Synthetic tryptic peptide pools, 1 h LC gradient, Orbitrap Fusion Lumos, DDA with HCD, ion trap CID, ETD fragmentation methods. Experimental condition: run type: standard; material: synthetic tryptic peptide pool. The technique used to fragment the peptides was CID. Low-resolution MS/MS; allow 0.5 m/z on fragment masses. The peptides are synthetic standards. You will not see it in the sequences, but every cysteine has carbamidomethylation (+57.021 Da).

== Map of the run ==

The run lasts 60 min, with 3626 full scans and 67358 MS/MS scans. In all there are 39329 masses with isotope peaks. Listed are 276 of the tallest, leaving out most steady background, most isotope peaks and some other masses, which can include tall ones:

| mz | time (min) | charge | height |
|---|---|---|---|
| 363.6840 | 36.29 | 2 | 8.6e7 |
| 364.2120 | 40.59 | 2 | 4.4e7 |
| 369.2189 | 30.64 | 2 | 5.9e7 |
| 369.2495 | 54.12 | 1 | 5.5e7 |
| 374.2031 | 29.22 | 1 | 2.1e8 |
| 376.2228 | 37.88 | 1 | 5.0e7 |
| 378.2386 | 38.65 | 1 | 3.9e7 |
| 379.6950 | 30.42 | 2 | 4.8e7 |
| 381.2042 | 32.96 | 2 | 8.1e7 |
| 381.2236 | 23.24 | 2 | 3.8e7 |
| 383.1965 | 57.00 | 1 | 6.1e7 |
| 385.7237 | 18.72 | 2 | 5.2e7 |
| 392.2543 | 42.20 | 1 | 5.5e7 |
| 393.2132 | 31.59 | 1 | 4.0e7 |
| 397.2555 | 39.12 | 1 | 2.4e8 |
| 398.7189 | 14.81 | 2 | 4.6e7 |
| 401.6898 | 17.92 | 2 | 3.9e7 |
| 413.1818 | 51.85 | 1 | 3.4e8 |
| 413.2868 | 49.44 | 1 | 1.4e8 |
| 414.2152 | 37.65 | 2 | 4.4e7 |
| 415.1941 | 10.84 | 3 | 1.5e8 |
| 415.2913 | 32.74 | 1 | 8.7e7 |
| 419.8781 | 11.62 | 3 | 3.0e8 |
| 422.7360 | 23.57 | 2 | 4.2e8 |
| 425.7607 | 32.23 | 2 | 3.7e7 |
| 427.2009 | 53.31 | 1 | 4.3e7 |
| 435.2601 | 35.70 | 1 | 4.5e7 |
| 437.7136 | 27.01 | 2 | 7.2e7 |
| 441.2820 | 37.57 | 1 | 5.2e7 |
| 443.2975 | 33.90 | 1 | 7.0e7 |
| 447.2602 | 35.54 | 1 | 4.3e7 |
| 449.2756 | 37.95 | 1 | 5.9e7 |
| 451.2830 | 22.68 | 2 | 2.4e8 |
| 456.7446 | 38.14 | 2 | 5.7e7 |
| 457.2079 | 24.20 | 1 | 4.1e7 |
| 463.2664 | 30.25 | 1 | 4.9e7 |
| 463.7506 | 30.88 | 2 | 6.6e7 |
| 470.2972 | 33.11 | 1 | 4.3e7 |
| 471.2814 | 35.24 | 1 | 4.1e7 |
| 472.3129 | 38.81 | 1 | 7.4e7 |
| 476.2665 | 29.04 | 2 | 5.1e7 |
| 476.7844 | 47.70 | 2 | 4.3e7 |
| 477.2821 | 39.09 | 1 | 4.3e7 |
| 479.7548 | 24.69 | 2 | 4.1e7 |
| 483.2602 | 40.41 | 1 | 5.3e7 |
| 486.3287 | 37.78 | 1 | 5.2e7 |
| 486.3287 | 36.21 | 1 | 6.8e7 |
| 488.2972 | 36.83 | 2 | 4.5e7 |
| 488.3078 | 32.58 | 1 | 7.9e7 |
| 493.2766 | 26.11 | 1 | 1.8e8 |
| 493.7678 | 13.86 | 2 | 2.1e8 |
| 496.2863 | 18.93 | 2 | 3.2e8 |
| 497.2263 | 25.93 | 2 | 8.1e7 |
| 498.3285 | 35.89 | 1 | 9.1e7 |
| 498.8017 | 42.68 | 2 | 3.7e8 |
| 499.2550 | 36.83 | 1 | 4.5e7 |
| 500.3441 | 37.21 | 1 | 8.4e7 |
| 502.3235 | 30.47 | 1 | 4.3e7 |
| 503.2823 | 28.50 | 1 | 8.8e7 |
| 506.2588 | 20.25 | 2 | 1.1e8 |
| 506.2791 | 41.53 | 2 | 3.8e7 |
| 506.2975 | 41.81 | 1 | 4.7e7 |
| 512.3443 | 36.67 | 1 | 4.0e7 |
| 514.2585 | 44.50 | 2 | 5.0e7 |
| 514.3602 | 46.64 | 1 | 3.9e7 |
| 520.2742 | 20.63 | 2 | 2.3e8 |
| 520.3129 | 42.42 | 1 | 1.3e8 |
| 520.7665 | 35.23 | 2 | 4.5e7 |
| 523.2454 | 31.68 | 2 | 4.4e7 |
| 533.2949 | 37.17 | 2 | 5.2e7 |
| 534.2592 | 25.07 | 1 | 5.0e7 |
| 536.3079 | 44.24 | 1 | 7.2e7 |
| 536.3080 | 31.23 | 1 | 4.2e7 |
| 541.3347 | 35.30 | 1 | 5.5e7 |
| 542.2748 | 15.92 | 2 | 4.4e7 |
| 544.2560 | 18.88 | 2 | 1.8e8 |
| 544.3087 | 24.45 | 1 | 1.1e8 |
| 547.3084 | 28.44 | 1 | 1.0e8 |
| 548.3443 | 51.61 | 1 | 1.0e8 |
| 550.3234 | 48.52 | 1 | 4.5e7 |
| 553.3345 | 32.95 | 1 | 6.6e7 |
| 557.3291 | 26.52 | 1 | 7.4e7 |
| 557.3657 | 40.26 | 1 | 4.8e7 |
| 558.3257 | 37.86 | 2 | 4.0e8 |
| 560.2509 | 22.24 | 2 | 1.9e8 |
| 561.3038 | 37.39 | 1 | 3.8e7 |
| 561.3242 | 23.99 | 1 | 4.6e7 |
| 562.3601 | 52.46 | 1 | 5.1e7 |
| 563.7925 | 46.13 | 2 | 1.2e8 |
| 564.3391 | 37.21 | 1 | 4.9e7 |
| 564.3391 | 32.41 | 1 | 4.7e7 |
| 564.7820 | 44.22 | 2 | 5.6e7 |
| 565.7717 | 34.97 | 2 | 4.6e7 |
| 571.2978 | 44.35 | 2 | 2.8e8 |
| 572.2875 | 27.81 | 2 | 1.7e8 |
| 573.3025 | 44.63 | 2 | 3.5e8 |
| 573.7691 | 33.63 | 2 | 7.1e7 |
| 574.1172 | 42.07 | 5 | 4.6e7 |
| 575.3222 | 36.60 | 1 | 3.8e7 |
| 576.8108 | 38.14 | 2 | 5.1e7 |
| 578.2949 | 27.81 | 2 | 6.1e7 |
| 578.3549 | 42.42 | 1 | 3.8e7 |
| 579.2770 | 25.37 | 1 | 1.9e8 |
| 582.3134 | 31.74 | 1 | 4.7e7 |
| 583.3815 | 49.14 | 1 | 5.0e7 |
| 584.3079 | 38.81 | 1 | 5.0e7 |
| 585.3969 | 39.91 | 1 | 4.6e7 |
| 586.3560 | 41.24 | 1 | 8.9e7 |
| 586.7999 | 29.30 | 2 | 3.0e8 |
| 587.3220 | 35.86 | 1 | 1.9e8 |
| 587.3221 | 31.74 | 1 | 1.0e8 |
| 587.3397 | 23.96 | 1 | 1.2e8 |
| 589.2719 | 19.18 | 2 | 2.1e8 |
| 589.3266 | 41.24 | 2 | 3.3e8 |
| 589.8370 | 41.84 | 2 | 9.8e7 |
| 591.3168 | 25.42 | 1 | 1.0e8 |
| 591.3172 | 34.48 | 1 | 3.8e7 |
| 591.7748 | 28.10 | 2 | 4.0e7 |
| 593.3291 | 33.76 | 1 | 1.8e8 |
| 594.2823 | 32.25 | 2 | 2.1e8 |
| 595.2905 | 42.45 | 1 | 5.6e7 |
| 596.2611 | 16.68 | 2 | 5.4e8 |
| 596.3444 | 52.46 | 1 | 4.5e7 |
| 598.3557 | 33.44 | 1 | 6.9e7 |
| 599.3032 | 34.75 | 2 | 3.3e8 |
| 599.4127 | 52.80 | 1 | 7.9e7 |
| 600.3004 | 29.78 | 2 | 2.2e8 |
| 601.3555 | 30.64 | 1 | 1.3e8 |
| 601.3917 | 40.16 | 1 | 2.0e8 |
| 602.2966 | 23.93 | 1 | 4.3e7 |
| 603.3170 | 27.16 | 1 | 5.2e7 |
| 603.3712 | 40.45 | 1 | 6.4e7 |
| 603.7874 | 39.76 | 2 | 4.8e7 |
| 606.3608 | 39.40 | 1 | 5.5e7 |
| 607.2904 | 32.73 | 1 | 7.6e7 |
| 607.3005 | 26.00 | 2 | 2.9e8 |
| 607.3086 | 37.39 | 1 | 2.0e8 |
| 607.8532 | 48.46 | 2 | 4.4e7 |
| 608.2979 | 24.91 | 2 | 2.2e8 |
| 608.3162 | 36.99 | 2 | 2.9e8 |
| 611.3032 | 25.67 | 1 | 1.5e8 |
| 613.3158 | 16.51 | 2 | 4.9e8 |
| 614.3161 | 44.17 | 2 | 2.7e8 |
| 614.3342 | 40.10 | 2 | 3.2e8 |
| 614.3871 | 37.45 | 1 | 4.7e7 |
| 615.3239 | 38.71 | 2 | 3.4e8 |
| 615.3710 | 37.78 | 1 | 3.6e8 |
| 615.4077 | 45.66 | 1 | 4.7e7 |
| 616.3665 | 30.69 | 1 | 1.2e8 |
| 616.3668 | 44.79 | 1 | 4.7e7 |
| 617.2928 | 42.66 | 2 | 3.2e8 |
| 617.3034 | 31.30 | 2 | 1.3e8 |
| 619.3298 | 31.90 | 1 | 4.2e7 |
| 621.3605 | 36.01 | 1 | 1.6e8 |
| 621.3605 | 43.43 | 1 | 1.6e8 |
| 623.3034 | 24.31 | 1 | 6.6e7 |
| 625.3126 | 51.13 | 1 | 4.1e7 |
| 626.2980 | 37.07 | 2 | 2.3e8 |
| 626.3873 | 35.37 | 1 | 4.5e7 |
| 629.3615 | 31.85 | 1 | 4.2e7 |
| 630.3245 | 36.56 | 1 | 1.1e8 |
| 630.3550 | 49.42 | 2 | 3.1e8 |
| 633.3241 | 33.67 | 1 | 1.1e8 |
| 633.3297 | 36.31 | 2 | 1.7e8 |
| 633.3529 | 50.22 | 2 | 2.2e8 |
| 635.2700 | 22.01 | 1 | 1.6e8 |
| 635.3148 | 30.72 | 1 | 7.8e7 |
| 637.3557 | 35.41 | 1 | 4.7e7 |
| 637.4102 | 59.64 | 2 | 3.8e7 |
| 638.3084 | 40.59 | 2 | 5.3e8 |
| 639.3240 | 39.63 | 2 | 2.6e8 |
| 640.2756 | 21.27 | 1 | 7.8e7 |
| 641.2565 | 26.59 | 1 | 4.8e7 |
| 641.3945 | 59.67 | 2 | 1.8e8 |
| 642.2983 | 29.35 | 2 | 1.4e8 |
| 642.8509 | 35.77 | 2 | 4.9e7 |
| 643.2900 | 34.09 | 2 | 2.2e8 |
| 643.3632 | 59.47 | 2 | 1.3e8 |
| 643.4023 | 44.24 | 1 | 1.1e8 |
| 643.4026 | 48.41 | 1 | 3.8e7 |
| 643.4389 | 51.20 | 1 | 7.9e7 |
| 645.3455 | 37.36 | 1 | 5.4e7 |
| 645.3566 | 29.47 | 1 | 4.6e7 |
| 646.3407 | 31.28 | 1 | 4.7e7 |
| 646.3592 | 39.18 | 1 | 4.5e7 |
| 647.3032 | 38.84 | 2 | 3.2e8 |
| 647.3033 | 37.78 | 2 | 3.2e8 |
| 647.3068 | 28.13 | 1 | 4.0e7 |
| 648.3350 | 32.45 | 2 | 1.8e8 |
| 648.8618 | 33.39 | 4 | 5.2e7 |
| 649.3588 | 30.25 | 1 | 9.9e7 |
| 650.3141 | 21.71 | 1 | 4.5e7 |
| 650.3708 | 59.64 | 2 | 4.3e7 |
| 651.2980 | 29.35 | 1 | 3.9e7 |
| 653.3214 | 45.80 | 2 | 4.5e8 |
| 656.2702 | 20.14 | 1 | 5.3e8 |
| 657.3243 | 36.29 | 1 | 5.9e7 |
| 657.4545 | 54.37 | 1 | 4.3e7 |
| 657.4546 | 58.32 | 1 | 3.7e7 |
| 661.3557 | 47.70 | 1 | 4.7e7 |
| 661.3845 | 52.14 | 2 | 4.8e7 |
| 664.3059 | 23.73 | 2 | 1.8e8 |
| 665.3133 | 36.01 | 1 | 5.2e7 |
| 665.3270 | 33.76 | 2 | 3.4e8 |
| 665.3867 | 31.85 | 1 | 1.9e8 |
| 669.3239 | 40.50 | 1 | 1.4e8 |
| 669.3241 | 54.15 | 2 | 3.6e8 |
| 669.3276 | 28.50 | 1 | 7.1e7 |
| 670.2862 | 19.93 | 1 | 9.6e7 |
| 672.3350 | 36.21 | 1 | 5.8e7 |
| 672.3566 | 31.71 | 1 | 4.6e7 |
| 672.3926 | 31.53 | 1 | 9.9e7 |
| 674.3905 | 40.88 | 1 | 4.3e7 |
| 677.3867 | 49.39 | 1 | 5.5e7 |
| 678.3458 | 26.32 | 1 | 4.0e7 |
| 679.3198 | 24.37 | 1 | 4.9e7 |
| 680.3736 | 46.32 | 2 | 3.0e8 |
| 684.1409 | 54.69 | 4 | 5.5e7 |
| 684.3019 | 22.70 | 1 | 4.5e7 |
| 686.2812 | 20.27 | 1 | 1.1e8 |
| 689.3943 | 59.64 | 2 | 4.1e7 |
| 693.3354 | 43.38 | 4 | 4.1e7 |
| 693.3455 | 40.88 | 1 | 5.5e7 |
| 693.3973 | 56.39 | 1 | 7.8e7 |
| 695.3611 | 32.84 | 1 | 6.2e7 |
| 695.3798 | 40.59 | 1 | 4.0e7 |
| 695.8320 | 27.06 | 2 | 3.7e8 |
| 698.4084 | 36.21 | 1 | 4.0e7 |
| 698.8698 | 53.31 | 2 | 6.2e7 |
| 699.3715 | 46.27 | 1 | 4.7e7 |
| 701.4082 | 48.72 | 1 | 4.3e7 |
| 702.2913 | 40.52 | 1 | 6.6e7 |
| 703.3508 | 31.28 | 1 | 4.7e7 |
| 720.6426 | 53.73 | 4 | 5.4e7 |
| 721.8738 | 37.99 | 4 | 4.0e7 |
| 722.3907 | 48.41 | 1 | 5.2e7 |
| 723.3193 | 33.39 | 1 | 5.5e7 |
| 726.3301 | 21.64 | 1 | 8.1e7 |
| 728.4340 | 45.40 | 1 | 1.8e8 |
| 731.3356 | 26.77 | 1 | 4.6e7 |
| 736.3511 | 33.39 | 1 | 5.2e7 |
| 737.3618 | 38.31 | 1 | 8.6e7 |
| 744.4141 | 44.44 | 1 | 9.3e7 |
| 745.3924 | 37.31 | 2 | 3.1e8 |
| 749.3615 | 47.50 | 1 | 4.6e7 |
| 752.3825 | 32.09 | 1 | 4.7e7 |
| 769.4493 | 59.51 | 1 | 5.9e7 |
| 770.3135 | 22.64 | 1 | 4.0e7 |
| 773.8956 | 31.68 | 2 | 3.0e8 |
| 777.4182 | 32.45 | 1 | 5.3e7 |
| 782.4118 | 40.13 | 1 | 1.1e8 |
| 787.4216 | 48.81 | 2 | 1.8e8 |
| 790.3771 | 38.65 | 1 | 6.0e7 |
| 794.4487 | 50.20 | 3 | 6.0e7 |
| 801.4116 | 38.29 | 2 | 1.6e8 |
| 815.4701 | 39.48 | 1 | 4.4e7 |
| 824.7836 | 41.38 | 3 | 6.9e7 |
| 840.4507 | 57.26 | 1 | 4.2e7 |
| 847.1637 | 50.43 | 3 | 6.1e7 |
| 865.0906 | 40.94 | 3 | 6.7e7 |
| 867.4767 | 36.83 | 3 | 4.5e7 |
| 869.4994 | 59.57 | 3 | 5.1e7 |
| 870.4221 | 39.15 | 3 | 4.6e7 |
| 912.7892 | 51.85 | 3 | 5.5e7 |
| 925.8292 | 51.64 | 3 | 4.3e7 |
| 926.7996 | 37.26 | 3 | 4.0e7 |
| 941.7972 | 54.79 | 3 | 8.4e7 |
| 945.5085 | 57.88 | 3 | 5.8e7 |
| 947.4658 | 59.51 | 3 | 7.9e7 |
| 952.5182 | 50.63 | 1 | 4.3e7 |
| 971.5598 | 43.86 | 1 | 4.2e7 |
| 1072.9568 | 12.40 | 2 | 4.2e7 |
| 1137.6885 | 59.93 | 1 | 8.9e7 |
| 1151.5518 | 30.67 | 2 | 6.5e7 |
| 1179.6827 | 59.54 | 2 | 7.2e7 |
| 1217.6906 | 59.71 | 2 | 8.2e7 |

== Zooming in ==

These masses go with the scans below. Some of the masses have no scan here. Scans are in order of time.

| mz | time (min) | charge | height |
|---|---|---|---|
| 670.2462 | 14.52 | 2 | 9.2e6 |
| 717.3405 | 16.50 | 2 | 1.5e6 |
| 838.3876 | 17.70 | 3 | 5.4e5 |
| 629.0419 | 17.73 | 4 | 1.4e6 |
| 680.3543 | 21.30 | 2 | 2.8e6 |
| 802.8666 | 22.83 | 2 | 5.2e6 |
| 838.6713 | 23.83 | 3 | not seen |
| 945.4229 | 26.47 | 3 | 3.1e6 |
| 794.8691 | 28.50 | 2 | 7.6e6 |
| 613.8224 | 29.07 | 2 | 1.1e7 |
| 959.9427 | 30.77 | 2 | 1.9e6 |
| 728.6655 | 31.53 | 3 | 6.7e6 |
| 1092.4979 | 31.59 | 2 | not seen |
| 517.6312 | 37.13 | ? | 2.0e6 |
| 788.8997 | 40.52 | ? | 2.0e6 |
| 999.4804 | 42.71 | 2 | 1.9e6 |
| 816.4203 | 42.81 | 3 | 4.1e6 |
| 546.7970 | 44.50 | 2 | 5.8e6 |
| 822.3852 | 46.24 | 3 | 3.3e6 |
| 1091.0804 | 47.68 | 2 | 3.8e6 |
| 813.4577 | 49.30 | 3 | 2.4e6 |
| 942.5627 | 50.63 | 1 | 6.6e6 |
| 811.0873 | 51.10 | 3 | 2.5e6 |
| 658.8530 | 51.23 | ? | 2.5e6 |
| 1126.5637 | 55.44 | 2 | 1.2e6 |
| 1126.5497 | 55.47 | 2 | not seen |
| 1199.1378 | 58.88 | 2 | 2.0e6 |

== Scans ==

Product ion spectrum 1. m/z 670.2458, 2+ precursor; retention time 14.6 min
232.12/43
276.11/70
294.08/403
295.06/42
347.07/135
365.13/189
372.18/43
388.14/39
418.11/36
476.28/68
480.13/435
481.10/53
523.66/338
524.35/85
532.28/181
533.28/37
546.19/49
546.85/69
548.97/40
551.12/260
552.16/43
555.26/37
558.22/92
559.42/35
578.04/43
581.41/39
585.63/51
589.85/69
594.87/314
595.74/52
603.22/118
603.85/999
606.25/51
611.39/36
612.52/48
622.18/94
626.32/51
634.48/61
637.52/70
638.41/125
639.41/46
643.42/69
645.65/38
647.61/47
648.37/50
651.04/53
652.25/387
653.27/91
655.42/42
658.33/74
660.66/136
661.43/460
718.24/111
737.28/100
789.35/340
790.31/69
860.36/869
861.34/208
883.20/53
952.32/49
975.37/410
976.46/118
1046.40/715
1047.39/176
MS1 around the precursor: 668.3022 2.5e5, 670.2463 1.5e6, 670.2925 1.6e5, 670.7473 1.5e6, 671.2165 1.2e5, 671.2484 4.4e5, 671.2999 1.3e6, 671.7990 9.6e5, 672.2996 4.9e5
Peak labels: y2-H2O (276.11) | y2 (294.08) | y3-H2O (347.07) | y3 (365.13) | b3 (388.14) | y4 (480.13) | y4 M+1 (481.10) | b10 2+ (523.66) | y5 (551.12) | y5 M+1 (552.16) | b5 (603.22) | b11 2+ (603.85) | y6 (622.18) | precursor-H2O 2+ (661.43) | b6 (718.24) | y7 (737.28) | b7 (789.35) | b7 M+1 (790.31) | b8 (860.36) | b8 M+1 (861.34) | y9 (952.32) | b9 (975.37) | b9 M+1 (976.46) | b10 (1046.40) | b10 M+1 (1047.39)
Candidate: HSYSQDAADACD
Reliability: 0.99

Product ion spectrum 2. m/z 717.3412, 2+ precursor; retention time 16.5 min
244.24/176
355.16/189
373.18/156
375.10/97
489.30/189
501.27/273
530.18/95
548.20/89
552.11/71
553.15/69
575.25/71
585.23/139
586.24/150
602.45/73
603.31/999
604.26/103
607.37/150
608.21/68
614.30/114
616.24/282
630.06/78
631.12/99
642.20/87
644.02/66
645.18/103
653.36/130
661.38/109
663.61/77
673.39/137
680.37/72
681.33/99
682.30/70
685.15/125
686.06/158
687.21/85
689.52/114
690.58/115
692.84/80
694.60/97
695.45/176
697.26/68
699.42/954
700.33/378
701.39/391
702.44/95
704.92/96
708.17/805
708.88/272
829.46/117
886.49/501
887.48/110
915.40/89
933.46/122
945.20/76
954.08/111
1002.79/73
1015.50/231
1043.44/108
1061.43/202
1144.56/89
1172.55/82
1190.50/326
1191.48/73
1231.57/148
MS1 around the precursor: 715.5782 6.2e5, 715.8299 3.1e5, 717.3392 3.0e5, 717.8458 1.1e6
Peak labels: y2 (244.24) | y3-H2O (355.16) | y3 (373.18) | y4 (501.27) | b5-H2O (530.18) | b5 (548.20) | y5 (614.30) | y11 2+ (616.24) | y6 (701.39) | y6 M+1 (702.44) | precursor-H2O 2+ (708.17) | y7 (829.46) | y8 (886.49) | y8 M+1 (887.48) | b9-H2O (915.40) | b9 (933.46) | y9 (1015.50) | b10-H2O (1043.44) | b10 (1061.43) | y10 (1144.56) | b11-H2O (1172.55) | b11 (1190.50) | b11 M+1 (1191.48) | y11 (1231.57)
Candidate: TTSEEGQSIQEPK
Reliability: 0.99

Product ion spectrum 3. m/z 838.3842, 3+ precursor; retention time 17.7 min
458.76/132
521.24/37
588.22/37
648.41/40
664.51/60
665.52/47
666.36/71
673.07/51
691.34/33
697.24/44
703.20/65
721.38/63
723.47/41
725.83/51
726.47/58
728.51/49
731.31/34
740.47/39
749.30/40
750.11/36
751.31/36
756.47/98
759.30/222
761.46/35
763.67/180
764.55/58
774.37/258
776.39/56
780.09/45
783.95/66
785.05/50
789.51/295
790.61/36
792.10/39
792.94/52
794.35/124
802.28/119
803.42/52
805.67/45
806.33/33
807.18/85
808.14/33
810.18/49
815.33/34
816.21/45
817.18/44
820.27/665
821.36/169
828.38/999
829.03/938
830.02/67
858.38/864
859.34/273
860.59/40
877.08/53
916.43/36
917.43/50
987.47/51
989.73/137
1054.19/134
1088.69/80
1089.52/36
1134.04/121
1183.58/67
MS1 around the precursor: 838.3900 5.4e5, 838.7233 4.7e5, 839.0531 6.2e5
Peak labels: b8 2+ (458.76) | b13 2+ (728.51) | b20 3+ (756.47) | y6 (761.46) | b14 2+ (763.67) | b21 3+ (789.51) | b15 2+ (828.38) | y7 (858.38) | y7 M+1 (859.34) | b16 2+ (877.08) | b8 (916.43) | y8 (987.47) | b18 2+ (989.73) | y19 2+ or b19 2+ (1054.19) | b20 2+ (1134.04) | b21 2+ (1183.58)
Candidate: RHLATHAEPGQEQAEPPQECVE
Reliability: 0.90

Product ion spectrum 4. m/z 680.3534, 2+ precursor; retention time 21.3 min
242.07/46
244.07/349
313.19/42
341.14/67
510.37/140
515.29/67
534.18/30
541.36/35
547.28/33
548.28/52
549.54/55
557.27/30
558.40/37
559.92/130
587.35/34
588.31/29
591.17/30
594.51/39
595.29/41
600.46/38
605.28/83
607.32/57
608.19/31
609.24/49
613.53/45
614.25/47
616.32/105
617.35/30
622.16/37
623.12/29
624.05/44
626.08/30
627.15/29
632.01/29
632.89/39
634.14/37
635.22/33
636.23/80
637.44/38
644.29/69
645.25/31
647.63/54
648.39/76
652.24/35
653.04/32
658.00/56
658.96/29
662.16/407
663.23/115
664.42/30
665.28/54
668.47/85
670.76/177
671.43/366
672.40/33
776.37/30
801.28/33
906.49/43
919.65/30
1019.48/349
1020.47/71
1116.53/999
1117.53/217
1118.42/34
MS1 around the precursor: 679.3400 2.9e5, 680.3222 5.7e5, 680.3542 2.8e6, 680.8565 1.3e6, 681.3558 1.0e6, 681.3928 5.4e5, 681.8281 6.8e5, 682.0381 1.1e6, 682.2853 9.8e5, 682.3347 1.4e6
Peak labels: b3 (242.07) | y2 (244.07) | a4 (313.19) | b4 (341.14) | y9 2+ (510.37) | b6-H2O (548.28) | y10 2+ (559.92) | y11 2+ (609.24) | y6 (665.28) | precursor-H2O 2+ (671.43) | y7-H2O (776.37) | y9 (1019.48) | y9 M+1 (1020.47) | b11 (1116.53) | b11 M+1 (1117.53)
Candidate: AAVVPQEHQGVPQ
Reliability: 0.99

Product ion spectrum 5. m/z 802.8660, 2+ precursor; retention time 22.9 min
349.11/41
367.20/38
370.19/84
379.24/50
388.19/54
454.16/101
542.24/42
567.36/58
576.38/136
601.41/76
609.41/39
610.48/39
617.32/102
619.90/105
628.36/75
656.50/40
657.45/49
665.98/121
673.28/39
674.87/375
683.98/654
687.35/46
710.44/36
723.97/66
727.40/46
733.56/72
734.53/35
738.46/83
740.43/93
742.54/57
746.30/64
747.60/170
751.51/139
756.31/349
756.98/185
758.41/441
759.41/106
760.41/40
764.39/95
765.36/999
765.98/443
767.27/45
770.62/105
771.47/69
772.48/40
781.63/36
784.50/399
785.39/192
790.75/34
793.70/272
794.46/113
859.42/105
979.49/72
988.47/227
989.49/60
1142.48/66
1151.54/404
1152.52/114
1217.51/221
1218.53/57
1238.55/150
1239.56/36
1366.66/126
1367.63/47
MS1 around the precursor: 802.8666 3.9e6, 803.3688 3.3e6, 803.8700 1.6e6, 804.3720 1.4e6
Peak labels: y3-H2O (349.11) | y3 (367.20) | b5-H2O (370.19) | b5 (388.19) | y4 (454.16) | b11 2+ (576.38) | y10 2+ (609.41) | y5 (617.32) | b12 2+ (619.90) | y12 2+ (673.28) | b13 2+ (683.98) | y13 2+ (723.97) | y6 (746.30) | b14 2+ or y14-H2O 2+ (765.36) | precursor-H2O 2+ (793.70) | b9 (859.42) | b10 (988.47) | b10 M+1 (989.49) | b11 (1151.54) | b11 M+1 (1152.52) | y10 (1217.51) | y10 M+1 (1218.53) | b12 (1238.55) | b12 M+1 (1239.56) | b13 (1366.66) | b13 M+1 (1367.63)
Candidate: GTTGAPKM[Oxidation]VEYSQYG
Reliability: 0.99

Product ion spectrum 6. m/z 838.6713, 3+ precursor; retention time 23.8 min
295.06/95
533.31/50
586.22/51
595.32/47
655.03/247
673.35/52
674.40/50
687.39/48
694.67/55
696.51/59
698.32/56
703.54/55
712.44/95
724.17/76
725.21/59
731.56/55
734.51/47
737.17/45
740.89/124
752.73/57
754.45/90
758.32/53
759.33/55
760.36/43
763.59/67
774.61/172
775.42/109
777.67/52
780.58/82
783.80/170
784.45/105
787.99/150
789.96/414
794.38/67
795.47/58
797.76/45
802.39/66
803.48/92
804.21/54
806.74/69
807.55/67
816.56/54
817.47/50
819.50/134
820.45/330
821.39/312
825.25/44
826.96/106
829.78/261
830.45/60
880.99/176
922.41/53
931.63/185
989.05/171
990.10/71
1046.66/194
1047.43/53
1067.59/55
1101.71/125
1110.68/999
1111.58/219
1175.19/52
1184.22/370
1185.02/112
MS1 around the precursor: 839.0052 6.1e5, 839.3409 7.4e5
Peak labels: y2 (295.06) | b5 (586.22) | b6 (673.35) | b20 3+ (740.89) | y6 (754.45) | b14 2+ (787.99) | y21 3+ or b21 3+ (789.96) | y7 (825.25) | b16 2+ (880.99) | b17 2+ (931.63) | b18 2+ (989.05) | b19 2+ (1046.66) | b20-H2O 2+ (1101.71) | b20 2+ (1110.68) | b21 2+ or y21 2+ (1184.22)
Candidate: FSHVDSPNSECKGEDATDDQFE
Reliability: 0.99

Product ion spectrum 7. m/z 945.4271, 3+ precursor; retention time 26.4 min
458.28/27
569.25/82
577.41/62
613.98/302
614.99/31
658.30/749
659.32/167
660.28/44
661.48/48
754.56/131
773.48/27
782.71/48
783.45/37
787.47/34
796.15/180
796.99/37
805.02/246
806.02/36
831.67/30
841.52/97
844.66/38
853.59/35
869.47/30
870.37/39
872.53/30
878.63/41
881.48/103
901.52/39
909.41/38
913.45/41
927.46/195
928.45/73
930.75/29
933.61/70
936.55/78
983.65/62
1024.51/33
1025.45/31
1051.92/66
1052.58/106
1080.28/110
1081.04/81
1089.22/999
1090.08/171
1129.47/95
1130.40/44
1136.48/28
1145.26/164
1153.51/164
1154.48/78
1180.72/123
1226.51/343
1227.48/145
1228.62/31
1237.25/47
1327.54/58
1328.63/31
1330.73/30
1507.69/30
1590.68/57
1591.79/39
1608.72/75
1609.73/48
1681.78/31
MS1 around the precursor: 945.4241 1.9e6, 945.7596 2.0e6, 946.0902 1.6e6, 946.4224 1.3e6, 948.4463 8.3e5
Peak labels: b16 3+ (569.25) | b10 2+ (577.41) | y10 2+ (613.98) | y5 (658.30) | y5 M+1 (659.32) | b12 2+ (661.48) | b14 2+ (754.56) | b15-H2O 2+ or b15-NH3 2+ (796.15) | b15 2+ (805.02) | y15 2+ (841.52) | b16 2+ (853.59) | b7 (869.47) | y18 2+ (983.65) | y19 2+ (1051.92) | b20-H2O 2+ or b20-NH3 2+ (1080.28) | b20 2+ (1089.22) | y9 (1129.47) | y9 M+1 (1130.40) | y20 2+ (1145.26) | b10 (1153.51) | b10 M+1 (1154.48) | y21 2+ (1180.72) | y10 (1226.51) | y10 M+1 (1227.48) | y22 2+ (1237.25) | y11 (1327.54) | y11 M+1 (1328.63) | b24 2+ (1330.73) | b14 (1507.69) | b15-H2O (1590.68) | b15-H2O M+1 (1591.79) | b15 (1608.72) | b15 M+1 (1609.73) | y15 (1681.78)
Candidate: NSCLAWHRGAPAGETPPVCDPCPER
Reliability: 0.99

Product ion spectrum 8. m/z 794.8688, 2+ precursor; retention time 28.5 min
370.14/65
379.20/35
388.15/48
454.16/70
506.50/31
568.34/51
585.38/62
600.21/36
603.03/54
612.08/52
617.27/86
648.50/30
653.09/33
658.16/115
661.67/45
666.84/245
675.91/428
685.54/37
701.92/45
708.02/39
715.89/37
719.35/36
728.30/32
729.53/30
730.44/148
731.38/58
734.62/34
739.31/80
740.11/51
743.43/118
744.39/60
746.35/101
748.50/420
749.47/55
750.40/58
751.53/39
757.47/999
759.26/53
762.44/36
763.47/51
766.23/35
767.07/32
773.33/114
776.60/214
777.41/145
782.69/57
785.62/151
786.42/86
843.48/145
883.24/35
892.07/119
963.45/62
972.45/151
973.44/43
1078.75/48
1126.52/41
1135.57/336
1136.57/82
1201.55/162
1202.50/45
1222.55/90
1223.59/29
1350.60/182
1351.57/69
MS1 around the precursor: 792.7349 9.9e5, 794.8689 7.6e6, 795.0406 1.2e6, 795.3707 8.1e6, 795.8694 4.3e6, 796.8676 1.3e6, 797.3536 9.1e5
Relative to scan 5, the neutral mass is about 15.99 Da lighter. The peaks in common include scan 5's b5, y4, y5 and y6. Shifted by that mass: that scan's b9 to 843.48, b10 to 972.45, b11 to 1135.57, b12 to 1222.55, b13 to 1350.60.
Peak labels: b5-H2O (370.14) | b5 (388.15) | y4 (454.16) | a7 (585.38) | y5-NH3 (600.21) | y5 (617.27) | b13 2+ (675.91) | y13 2+ (715.89) | y6-H2O (728.30) | b8 (744.39) | y6 (746.35) | b14-H2O 2+ (748.50) | b14 2+ or y14-H2O 2+ (757.47) | precursor-H2O 2+ (785.62) | b9 (843.48) | b10 (972.45) | b10 M+1 (973.44) | b11 (1135.57) | b11 M+1 (1136.57) | y10 (1201.55) | y10 M+1 (1202.50) | b12 (1222.55) | b12 M+1 (1223.59) | b13 (1350.60) | b13 M+1 (1351.57)
Candidate: GTTGAPKMVEYSQYG
Reliability: 0.99

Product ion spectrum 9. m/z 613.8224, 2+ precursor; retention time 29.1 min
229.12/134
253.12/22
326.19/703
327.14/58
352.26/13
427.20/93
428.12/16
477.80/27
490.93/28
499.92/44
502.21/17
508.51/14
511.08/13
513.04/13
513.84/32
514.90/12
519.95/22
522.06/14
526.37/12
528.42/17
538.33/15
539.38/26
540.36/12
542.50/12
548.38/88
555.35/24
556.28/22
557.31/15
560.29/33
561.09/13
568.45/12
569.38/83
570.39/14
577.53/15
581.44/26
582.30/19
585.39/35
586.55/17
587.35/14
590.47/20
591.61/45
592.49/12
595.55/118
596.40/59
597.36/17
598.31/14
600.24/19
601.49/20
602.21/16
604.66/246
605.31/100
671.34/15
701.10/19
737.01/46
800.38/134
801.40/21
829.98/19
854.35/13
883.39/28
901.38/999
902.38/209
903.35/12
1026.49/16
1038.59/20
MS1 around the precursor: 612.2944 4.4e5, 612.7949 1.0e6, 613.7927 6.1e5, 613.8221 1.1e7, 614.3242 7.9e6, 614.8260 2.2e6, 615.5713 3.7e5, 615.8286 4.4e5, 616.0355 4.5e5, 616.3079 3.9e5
Peak labels: y2 (229.12) | y3 (326.19) | y4 or b4-NH3 (427.20) | y9 2+ (513.84) | b10 2+ (548.38) | precursor-H2O 2+ (604.66) | b7 (800.38) | b7 M+1 (801.40) | b8-H2O (883.39) | b8 (901.38) | b8 M+1 (902.38)
Candidate: SLNERAETPPL
Reliability: 0.99

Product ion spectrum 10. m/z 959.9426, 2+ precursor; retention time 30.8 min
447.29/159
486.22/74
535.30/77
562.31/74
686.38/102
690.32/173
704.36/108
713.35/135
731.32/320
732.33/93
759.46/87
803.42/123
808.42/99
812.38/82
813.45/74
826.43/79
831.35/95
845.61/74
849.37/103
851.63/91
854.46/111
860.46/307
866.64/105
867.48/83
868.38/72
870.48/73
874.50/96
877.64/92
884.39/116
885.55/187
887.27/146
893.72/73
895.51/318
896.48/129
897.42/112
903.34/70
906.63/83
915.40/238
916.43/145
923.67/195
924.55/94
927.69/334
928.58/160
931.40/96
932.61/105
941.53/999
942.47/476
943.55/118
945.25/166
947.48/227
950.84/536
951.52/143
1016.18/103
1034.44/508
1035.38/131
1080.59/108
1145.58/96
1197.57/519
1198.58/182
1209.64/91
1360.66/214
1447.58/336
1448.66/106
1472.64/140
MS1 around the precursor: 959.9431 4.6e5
Peak labels: y5 (447.29) | y6 (562.31) | y7 (690.32) | b7-H2O (704.36) | y8 (803.42) | y9 (860.46) | b8 (885.55) | y10 (947.48) | precursor-H2O 2+ (950.84) | y11 (1034.44) | y11 M+1 (1035.38) | y12 (1197.57) | y12 M+1 (1198.58) | y13 (1360.66) | y14 (1447.58) | y14 M+1 (1448.66) | b14 (1472.64)
Candidate: PSSSLSYYSSGLQDGAGSR
Reliability: 0.99

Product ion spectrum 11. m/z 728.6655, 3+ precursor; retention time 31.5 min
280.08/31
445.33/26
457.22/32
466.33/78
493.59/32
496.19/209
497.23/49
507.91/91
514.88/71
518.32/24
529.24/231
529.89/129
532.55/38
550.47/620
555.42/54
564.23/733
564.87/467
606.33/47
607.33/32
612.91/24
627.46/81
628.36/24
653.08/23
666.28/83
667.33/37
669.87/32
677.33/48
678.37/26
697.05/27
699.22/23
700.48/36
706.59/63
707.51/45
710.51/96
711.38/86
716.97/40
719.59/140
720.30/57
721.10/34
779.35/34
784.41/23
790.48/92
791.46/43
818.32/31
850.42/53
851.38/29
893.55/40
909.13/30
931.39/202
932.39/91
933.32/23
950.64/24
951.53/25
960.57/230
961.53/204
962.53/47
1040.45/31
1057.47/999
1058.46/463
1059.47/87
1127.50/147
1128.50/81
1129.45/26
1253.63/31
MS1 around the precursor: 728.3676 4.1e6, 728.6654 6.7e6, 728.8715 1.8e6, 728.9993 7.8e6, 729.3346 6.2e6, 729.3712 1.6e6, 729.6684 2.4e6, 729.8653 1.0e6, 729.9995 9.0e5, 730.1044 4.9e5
Peak labels: b8 2+ (466.33) | b9 2+ (514.88) | y9 2+ (529.24) | b5 or b10 2+ (564.23) | b11 2+ (612.91) | y11 2+ (627.46) | b12 2+ (669.87) | y6 (699.22) | b7 (784.41) | b16 2+ (893.55) | b8 (931.39) | b8 M+1 (932.39) | y8 (960.57) | y9-NH3 (1040.45) | y9 (1057.47) | y9 M+1 (1058.46) | b10 (1127.50) | b10 M+1 (1128.50) | y11 (1253.63)
Candidate: LPHSEGYM[Oxidation]PVPNFNSVDQH
Reliability: 0.99

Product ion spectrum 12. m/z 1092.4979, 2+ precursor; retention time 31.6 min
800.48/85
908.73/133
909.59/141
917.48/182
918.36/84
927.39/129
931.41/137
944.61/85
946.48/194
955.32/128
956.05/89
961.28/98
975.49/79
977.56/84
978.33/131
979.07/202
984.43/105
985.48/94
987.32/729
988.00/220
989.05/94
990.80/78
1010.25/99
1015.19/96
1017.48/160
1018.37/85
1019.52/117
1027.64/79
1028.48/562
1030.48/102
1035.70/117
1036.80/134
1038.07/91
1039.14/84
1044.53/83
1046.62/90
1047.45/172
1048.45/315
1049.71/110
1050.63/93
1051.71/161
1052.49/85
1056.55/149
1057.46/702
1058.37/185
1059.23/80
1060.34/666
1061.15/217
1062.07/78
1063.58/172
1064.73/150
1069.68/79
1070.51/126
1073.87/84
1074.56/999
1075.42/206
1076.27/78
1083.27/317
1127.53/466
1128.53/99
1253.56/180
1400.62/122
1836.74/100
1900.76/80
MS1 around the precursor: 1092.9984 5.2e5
Same neutral mass as scan 11, in a different charge state and at about the same time. The peaks in common include scan 11's b8, b10, y9 and y11.
Peak labels: b14 2+ (800.48) | b8 (931.41) | y17 2+ (987.32) | b9 (1028.48) | y9 (1057.46) | y9 M+1 (1058.37) | precursor-H2O 2+ (1083.27) | b10 (1127.53) | b10 M+1 (1128.53) | y11 (1253.56) | y12 (1400.62) | y16 (1836.74) | b17 (1900.76)
Candidate: LPHSEGYM[Oxidation]PVPNFNSVDQH
Reliability: 0.99

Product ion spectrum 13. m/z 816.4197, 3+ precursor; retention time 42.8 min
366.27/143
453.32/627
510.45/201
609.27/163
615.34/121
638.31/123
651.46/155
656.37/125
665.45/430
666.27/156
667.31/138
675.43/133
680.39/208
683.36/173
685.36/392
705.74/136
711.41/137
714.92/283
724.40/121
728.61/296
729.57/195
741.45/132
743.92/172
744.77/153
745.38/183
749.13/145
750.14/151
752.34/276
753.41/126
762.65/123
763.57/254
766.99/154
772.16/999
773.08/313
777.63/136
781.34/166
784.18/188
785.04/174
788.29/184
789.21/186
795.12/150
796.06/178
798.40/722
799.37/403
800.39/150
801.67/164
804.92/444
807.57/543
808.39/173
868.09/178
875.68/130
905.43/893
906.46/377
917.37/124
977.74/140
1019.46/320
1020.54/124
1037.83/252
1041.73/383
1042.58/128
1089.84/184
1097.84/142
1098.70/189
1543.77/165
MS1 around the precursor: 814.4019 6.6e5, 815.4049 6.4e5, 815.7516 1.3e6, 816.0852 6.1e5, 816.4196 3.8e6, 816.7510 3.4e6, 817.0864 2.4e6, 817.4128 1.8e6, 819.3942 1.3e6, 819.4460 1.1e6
Peak labels: y3 (366.27) | y8 2+ (453.32) | y9 2+ (510.45) | y5 (609.27) | b11-H2O 2+ (656.37) | b11 2+ (665.45) | y6 (680.39) | b6-NH3 (685.36) | b12 2+ (714.92) | b13 2+ (772.16) | b15-H2O 2+ (875.68) | y8 (905.43) | y8 M+1 (906.46) | b17 2+ (977.74) | y9 (1019.46) | y9 M+1 (1020.54) | b18 2+ (1041.73)
Candidate: VTLIQM[Oxidation]THFLEVNPQADQLPH
Reliability: 0.90

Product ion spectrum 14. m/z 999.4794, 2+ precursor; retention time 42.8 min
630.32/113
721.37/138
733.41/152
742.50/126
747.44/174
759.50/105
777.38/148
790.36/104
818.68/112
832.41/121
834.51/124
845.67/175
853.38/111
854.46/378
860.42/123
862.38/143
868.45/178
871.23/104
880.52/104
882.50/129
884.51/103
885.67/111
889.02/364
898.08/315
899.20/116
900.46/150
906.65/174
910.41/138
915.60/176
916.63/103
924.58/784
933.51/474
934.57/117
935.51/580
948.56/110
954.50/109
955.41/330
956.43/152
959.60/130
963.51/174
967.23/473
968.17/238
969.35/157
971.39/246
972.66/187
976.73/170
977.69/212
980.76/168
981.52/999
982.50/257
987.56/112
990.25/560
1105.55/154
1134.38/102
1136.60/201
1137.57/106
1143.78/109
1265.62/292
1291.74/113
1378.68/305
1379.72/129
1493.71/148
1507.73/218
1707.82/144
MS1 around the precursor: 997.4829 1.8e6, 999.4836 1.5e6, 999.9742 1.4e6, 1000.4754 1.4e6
Peak labels: b6 (721.37) | y7 (733.41) | b7-H2O (790.36) | b15 2+ (854.46) | y8 (862.38) | b16 2+ (898.08) | b17 2+ (933.51) | b10 (1136.60) | b10 M+1 (1137.57) | b11 (1265.62) | b12 (1378.68) | b12 M+1 (1379.72) | b13 (1507.73) | b15 (1707.82)
Candidate: DVQHLQSSLQELEEASAN
Reliability: 0.90

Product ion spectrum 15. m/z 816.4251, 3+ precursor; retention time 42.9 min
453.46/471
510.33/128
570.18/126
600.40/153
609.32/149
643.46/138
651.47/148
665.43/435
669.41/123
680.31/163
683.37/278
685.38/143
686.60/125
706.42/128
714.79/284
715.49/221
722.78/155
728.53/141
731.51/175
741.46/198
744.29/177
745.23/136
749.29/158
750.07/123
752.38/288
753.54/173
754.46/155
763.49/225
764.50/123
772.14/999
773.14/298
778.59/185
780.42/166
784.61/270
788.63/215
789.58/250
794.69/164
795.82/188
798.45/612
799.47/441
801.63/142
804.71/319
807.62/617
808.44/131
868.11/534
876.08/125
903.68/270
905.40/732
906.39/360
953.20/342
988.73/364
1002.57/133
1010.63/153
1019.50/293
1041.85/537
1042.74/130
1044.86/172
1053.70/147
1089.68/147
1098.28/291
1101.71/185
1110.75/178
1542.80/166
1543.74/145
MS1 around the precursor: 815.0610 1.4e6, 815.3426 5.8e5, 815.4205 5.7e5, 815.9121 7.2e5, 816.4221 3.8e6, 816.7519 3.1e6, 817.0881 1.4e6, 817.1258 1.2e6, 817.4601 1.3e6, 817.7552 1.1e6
The same precursor as scan 13 and at about the same time. The peaks in common include scan 13's b13 2+, b18 2+, y5, y6, y8, y8 2+, y9 and y9 2+.
Peak labels: y8 2+ (453.46) | y9 2+ (510.33) | y5 (609.32) | b11 2+ (665.43) | y6 (680.31) | b6-NH3 (685.38) | b12 2+ (714.79) | b13 2+ (772.14) | y8 (905.40) | y8 M+1 (906.39) | y9 (1019.50) | b18 2+ (1041.85) | b19 2+ (1098.28) | b13 (1542.80) | b13 M+1 (1543.74)
Candidate: VTLIQM[Oxidation]THFLEVNPQADQLPH
Reliability: 0.90

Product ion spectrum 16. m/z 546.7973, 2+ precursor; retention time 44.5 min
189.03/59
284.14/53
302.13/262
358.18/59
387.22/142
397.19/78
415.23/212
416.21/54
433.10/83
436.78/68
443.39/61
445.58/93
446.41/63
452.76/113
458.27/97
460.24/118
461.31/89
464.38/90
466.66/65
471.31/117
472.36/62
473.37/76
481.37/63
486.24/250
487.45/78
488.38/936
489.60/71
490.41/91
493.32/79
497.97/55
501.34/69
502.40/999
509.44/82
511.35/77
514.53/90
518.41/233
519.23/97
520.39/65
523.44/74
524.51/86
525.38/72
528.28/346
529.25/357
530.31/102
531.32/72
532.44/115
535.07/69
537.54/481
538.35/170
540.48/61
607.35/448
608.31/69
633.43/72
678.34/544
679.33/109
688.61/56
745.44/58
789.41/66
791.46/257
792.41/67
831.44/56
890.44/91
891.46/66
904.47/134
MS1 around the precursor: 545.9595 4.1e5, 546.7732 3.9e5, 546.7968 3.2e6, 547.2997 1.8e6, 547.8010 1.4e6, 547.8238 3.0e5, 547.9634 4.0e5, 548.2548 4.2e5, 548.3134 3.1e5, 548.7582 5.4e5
Peak labels: b3-H2O (284.14) | b3 (302.13) | a4 (387.22) | b4-H2O (397.19) | b4 (415.23) | b4 M+1 (416.21) | y8 2+ or b8 2+ (452.76) | a5 (458.27) | y4 (460.24) | y9 2+ (481.37) | b5 (486.24) | b9 2+ (502.40) | precursor-H2O 2+ (537.54) | y5 (607.35) | y5 M+1 (608.31) | b6 (633.43) | y6 (678.34) | y6 M+1 (679.33) | b7 (789.41) | y7 (791.46) | y7 M+1 (792.41) | y8 or b8 (904.47)
Candidate: MGLLAFRDVA
Reliability: 0.99

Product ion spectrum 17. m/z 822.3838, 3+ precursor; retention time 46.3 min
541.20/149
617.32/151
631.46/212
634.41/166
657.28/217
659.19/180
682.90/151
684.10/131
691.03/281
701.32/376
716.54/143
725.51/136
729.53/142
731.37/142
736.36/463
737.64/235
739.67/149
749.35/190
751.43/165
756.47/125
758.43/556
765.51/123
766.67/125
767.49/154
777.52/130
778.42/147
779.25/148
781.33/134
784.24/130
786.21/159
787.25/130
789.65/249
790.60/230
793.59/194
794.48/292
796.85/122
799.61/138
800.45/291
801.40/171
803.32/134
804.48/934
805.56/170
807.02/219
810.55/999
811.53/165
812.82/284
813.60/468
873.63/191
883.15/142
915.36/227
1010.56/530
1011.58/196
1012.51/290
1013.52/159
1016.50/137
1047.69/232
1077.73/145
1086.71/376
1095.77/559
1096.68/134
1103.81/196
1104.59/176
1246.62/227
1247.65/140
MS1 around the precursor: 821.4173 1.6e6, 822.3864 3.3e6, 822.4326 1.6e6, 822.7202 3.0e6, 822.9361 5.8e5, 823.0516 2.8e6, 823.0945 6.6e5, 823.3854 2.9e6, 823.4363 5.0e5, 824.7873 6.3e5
Peak labels: y4 (541.20) | y5 (701.32) | b13 2+ (725.51) | y6 (800.45) | y6 M+1 (801.40) | b16 2+ (883.15) | y7 (915.36) | y8 (1016.50) | y18 2+ (1047.69) | b19-H2O 2+ (1086.71) | b19 2+ (1095.77)
Candidate: EELSAELLHLSLNTDVCHQPC
Reliability: 0.99

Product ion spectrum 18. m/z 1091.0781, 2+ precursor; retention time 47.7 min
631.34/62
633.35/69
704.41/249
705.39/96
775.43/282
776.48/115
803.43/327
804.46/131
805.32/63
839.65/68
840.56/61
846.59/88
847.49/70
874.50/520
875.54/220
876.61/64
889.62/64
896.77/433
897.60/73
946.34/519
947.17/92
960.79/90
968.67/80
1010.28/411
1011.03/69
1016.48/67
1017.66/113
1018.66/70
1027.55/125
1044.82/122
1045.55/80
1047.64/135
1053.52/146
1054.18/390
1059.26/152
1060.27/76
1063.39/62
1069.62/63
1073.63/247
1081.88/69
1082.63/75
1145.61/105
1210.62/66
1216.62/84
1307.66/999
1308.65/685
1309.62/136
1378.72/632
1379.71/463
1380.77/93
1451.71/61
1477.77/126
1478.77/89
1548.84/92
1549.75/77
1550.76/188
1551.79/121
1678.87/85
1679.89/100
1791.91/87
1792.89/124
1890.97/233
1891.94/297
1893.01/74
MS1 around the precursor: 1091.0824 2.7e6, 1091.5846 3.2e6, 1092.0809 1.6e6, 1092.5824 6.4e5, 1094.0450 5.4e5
Peak labels: y6 (631.34) | b5 (633.35) | b6 (704.41) | b6 M+1 (705.39) | a7 (775.43) | b7 (803.43) | b7 M+1 (804.46) | b8 (874.50) | b8 M+1 (875.54) | b17 2+ (896.77) | b18 2+ (946.34) | b19 2+ (1010.28) | b20 2+ (1053.52) | y12 (1210.62) | y13 (1307.66) | y13 M+1 (1308.65) | y14 (1378.72) | y14 M+1 (1379.71) | b14 (1451.71) | y15 (1477.77) | y15 M+1 (1478.77) | y16 (1548.84) | y16 M+1 (1549.75) | b15 (1550.76) | b15 M+1 (1551.79) | b16 (1678.87) | b16 M+1 (1679.89) | b17 (1791.91) | b18 (1890.97) | b18 M+1 (1891.94)
Candidate: VFCLLAVAPGAHSQVQLVQSG
Reliability: 0.99

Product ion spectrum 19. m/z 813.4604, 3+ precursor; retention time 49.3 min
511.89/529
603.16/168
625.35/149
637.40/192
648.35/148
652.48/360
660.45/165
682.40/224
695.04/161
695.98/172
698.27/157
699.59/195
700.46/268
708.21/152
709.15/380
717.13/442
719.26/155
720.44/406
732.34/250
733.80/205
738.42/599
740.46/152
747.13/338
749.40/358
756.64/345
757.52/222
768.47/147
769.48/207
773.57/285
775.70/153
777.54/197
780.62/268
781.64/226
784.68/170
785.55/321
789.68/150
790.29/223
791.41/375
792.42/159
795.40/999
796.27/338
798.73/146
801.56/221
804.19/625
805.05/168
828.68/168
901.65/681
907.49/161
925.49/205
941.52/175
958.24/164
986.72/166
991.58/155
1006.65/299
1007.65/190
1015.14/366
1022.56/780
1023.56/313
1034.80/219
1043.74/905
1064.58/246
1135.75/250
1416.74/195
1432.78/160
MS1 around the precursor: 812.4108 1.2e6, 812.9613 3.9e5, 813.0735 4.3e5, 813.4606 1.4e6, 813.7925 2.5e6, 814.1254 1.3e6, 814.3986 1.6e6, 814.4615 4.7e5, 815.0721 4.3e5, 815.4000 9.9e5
Peak labels: y9 2+ (511.89) | b13 2+ (652.48) | y13 2+ (708.21) | b14 2+ (709.15) | y7 (828.68) | b9-H2O or y8-H2O (907.49) | y8 or b9 (925.49) | y18 2+ (941.52) | b10-H2O (1006.65) | b10-H2O M+1 (1007.65) | y9 (1022.56) | y9 M+1 (1023.56) | y10 (1135.75) | b14 (1416.74)
Candidate: PSQIMGLVVVAHALPPPTINEVR
Reliability: 0.90

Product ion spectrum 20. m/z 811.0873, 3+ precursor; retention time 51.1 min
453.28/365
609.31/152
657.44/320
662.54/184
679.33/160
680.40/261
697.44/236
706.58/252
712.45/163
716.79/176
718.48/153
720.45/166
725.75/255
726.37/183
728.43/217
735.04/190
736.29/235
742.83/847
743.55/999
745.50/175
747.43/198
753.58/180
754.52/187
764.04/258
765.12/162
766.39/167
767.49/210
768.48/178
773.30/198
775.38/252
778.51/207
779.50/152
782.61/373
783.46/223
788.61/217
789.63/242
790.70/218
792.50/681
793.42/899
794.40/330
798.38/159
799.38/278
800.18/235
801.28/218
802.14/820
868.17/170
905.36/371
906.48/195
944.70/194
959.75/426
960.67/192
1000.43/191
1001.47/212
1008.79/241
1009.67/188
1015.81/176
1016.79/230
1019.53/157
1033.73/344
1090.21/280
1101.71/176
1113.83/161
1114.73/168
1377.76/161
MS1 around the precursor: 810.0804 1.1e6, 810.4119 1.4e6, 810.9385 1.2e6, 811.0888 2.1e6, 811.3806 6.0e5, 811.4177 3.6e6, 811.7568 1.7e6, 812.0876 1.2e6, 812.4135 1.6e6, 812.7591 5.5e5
Relative to scan 13, the neutral mass is about 16.00 Da lighter. The peaks in common include scan 13's y5, y6, y8, y8 2+ and y9. Moved by the same mass, divided by the ion's charge: that scan's b11 2+ to 657.44, b13 2+ to 764.04, b18 2+ to 1033.73.
Peak labels: y8 2+ (453.28) | y5 (609.31) | b11 2+ (657.44) | y6 (680.40) | y13 2+ (754.52) | b13 2+ (764.04) | y8 (905.36) | y9-H2O (1001.47) | y9 (1019.53) | b18 2+ (1033.73) | b19 2+ (1090.21)
Candidate: VTLIQMTHFLEVNPQADQLPH
Reliability: 0.90

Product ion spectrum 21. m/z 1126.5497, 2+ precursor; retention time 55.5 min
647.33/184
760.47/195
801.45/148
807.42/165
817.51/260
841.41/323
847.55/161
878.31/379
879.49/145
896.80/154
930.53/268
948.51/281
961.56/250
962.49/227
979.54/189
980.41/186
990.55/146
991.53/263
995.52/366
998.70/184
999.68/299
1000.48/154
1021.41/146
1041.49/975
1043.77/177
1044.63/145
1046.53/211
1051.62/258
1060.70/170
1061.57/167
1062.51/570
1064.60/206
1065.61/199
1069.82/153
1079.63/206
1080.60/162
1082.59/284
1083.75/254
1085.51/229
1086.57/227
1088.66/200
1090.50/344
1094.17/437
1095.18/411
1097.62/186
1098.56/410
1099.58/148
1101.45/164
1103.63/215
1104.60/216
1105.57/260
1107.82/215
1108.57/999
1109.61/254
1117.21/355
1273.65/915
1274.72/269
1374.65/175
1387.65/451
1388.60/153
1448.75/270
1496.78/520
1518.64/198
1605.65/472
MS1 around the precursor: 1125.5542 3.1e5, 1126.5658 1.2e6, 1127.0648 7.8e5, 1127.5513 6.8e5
Peak labels: b6 (647.33) | y8 (878.31) | y8 M+1 (879.49) | b9-H2O (961.56) | b9 (979.54) | y9 (991.53) | y10 (1105.57) | precursor-H2O 2+ (1117.21) | y12 (1273.65) | y12 M+1 (1274.72) | b13 (1374.65) | y13 (1387.65) | y13 M+1 (1388.60) | y14 (1518.64) | y15 (1605.65)
Candidate: VGLYTISMNPANIYQFAVGGH
Reliability: 0.90

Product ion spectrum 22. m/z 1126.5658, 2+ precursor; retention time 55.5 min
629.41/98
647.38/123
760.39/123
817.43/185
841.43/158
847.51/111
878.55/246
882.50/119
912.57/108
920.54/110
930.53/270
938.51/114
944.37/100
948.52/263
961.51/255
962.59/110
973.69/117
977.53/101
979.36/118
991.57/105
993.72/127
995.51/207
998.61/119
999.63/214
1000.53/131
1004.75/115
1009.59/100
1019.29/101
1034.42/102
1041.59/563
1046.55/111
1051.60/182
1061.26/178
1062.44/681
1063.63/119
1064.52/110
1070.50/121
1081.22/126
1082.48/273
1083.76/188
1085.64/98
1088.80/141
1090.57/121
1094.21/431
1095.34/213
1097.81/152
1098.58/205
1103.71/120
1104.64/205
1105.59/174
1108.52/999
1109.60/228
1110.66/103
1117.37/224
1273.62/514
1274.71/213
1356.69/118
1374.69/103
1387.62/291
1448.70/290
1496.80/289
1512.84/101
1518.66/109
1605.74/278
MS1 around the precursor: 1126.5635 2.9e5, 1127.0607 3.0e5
Same precursor as scan 21 and at about the same time. Recurring here: that scan's b9, b13, y8, y9, y12, y13, y14 and y15.
Peak labels: b6-H2O (629.41) | b6 (647.38) | b8-H2O (847.51) | y8 (878.55) | b9-H2O (961.51) | b9 (979.36) | y9 (991.57) | y12 (1273.62) | y12 M+1 (1274.71) | b13-H2O (1356.69) | b13 (1374.69) | y13 (1387.62) | y14 (1518.66) | y15 (1605.74)
Candidate: VGLYTISMNPANIYQFAVGGH
Reliability: 0.90

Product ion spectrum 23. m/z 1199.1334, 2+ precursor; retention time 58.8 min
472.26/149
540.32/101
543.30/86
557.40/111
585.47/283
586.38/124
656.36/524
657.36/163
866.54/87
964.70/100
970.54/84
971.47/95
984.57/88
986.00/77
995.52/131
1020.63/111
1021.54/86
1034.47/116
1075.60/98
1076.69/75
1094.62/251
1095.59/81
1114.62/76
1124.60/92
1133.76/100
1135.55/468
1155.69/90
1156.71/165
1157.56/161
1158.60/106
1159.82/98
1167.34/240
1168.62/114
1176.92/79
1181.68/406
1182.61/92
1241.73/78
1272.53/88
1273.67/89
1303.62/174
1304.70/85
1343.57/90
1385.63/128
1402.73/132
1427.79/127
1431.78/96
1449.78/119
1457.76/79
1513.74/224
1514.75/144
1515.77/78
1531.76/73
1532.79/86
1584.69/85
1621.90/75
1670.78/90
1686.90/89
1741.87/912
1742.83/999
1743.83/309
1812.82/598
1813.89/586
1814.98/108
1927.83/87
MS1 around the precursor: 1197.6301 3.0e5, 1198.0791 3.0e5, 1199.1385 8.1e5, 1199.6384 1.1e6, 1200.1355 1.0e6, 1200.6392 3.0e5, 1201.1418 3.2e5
Peak labels: b4 (472.26) | a5 (557.40) | y5 or b5 (585.47) | y6 or b6 (656.36) | b8 (866.54) | y9 (970.54) | b9 (995.52) | b10 (1094.62) | b10 M+1 (1095.59) | y20-H2O 2+ or b20-H2O 2+ (1124.60) | y20 2+ or b20 2+ (1133.76) | y10 (1156.71) | b11 (1241.73) | y11 (1303.62) | y11 M+1 (1304.70) | y12-NH3 (1385.63) | y12 (1402.73) | b12 (1427.79) | y13-H2O or a13 (1513.74) | y13 (1531.76) | y13 M+1 (1532.79) | b14 (1670.78) | y15 (1741.87) | y15 M+1 (1742.83) | y16 (1812.82) | y16 M+1 (1813.89) | b17 (1927.83)
Candidate: MVQLIAPLEVM[Oxidation]WNEAADLKPL
Reliability: 0.99

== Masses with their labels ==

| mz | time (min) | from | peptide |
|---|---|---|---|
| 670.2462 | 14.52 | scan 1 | HSYSQDAADACD |
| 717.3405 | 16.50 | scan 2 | TTSEEGQSIQEPK |
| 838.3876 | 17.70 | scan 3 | RHLATHAEPGQEQAEPPQECVE |
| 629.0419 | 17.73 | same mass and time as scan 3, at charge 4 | RHLATHAEPGQEQAEPPQECVE |
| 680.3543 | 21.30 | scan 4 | AAVVPQEHQGVPQ |
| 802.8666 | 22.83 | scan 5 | GTTGAPKM[Oxidation]VEYSQYG |
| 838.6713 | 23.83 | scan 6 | FSHVDSPNSECKGEDATDDQFE |
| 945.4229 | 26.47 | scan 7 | NSCLAWHRGAPAGETPPVCDPCPER |
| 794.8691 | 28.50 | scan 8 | GTTGAPKMVEYSQYG |
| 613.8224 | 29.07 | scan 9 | SLNERAETPPL |
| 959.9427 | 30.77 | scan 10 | PSSSLSYYSSGLQDGAGSR |
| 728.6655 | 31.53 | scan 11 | LPHSEGYM[Oxidation]PVPNFNSVDQH |
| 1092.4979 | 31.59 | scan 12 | LPHSEGYM[Oxidation]PVPNFNSVDQH |
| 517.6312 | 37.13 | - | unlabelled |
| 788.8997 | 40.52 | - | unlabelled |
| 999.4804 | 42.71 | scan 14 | DVQHLQSSLQELEEASAN |
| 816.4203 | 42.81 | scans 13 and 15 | VTLIQM[Oxidation]THFLEVNPQADQLPH |
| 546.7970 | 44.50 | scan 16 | MGLLAFRDVA |
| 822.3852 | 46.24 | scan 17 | EELSAELLHLSLNTDVCHQPC |
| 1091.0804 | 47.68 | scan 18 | VFCLLAVAPGAHSQVQLVQSG |
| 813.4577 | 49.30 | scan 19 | PSQIMGLVVVAHALPPPTINEVR |
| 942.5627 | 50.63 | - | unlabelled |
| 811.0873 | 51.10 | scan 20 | VTLIQMTHFLEVNPQADQLPH |
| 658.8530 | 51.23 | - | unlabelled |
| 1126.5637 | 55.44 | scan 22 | VGLYTISMNPANIYQFAVGGH |
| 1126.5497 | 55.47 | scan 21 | VGLYTISMNPANIYQFAVGGH |
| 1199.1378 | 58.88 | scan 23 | MVQLIAPLEVM[Oxidation]WNEAADLKPL |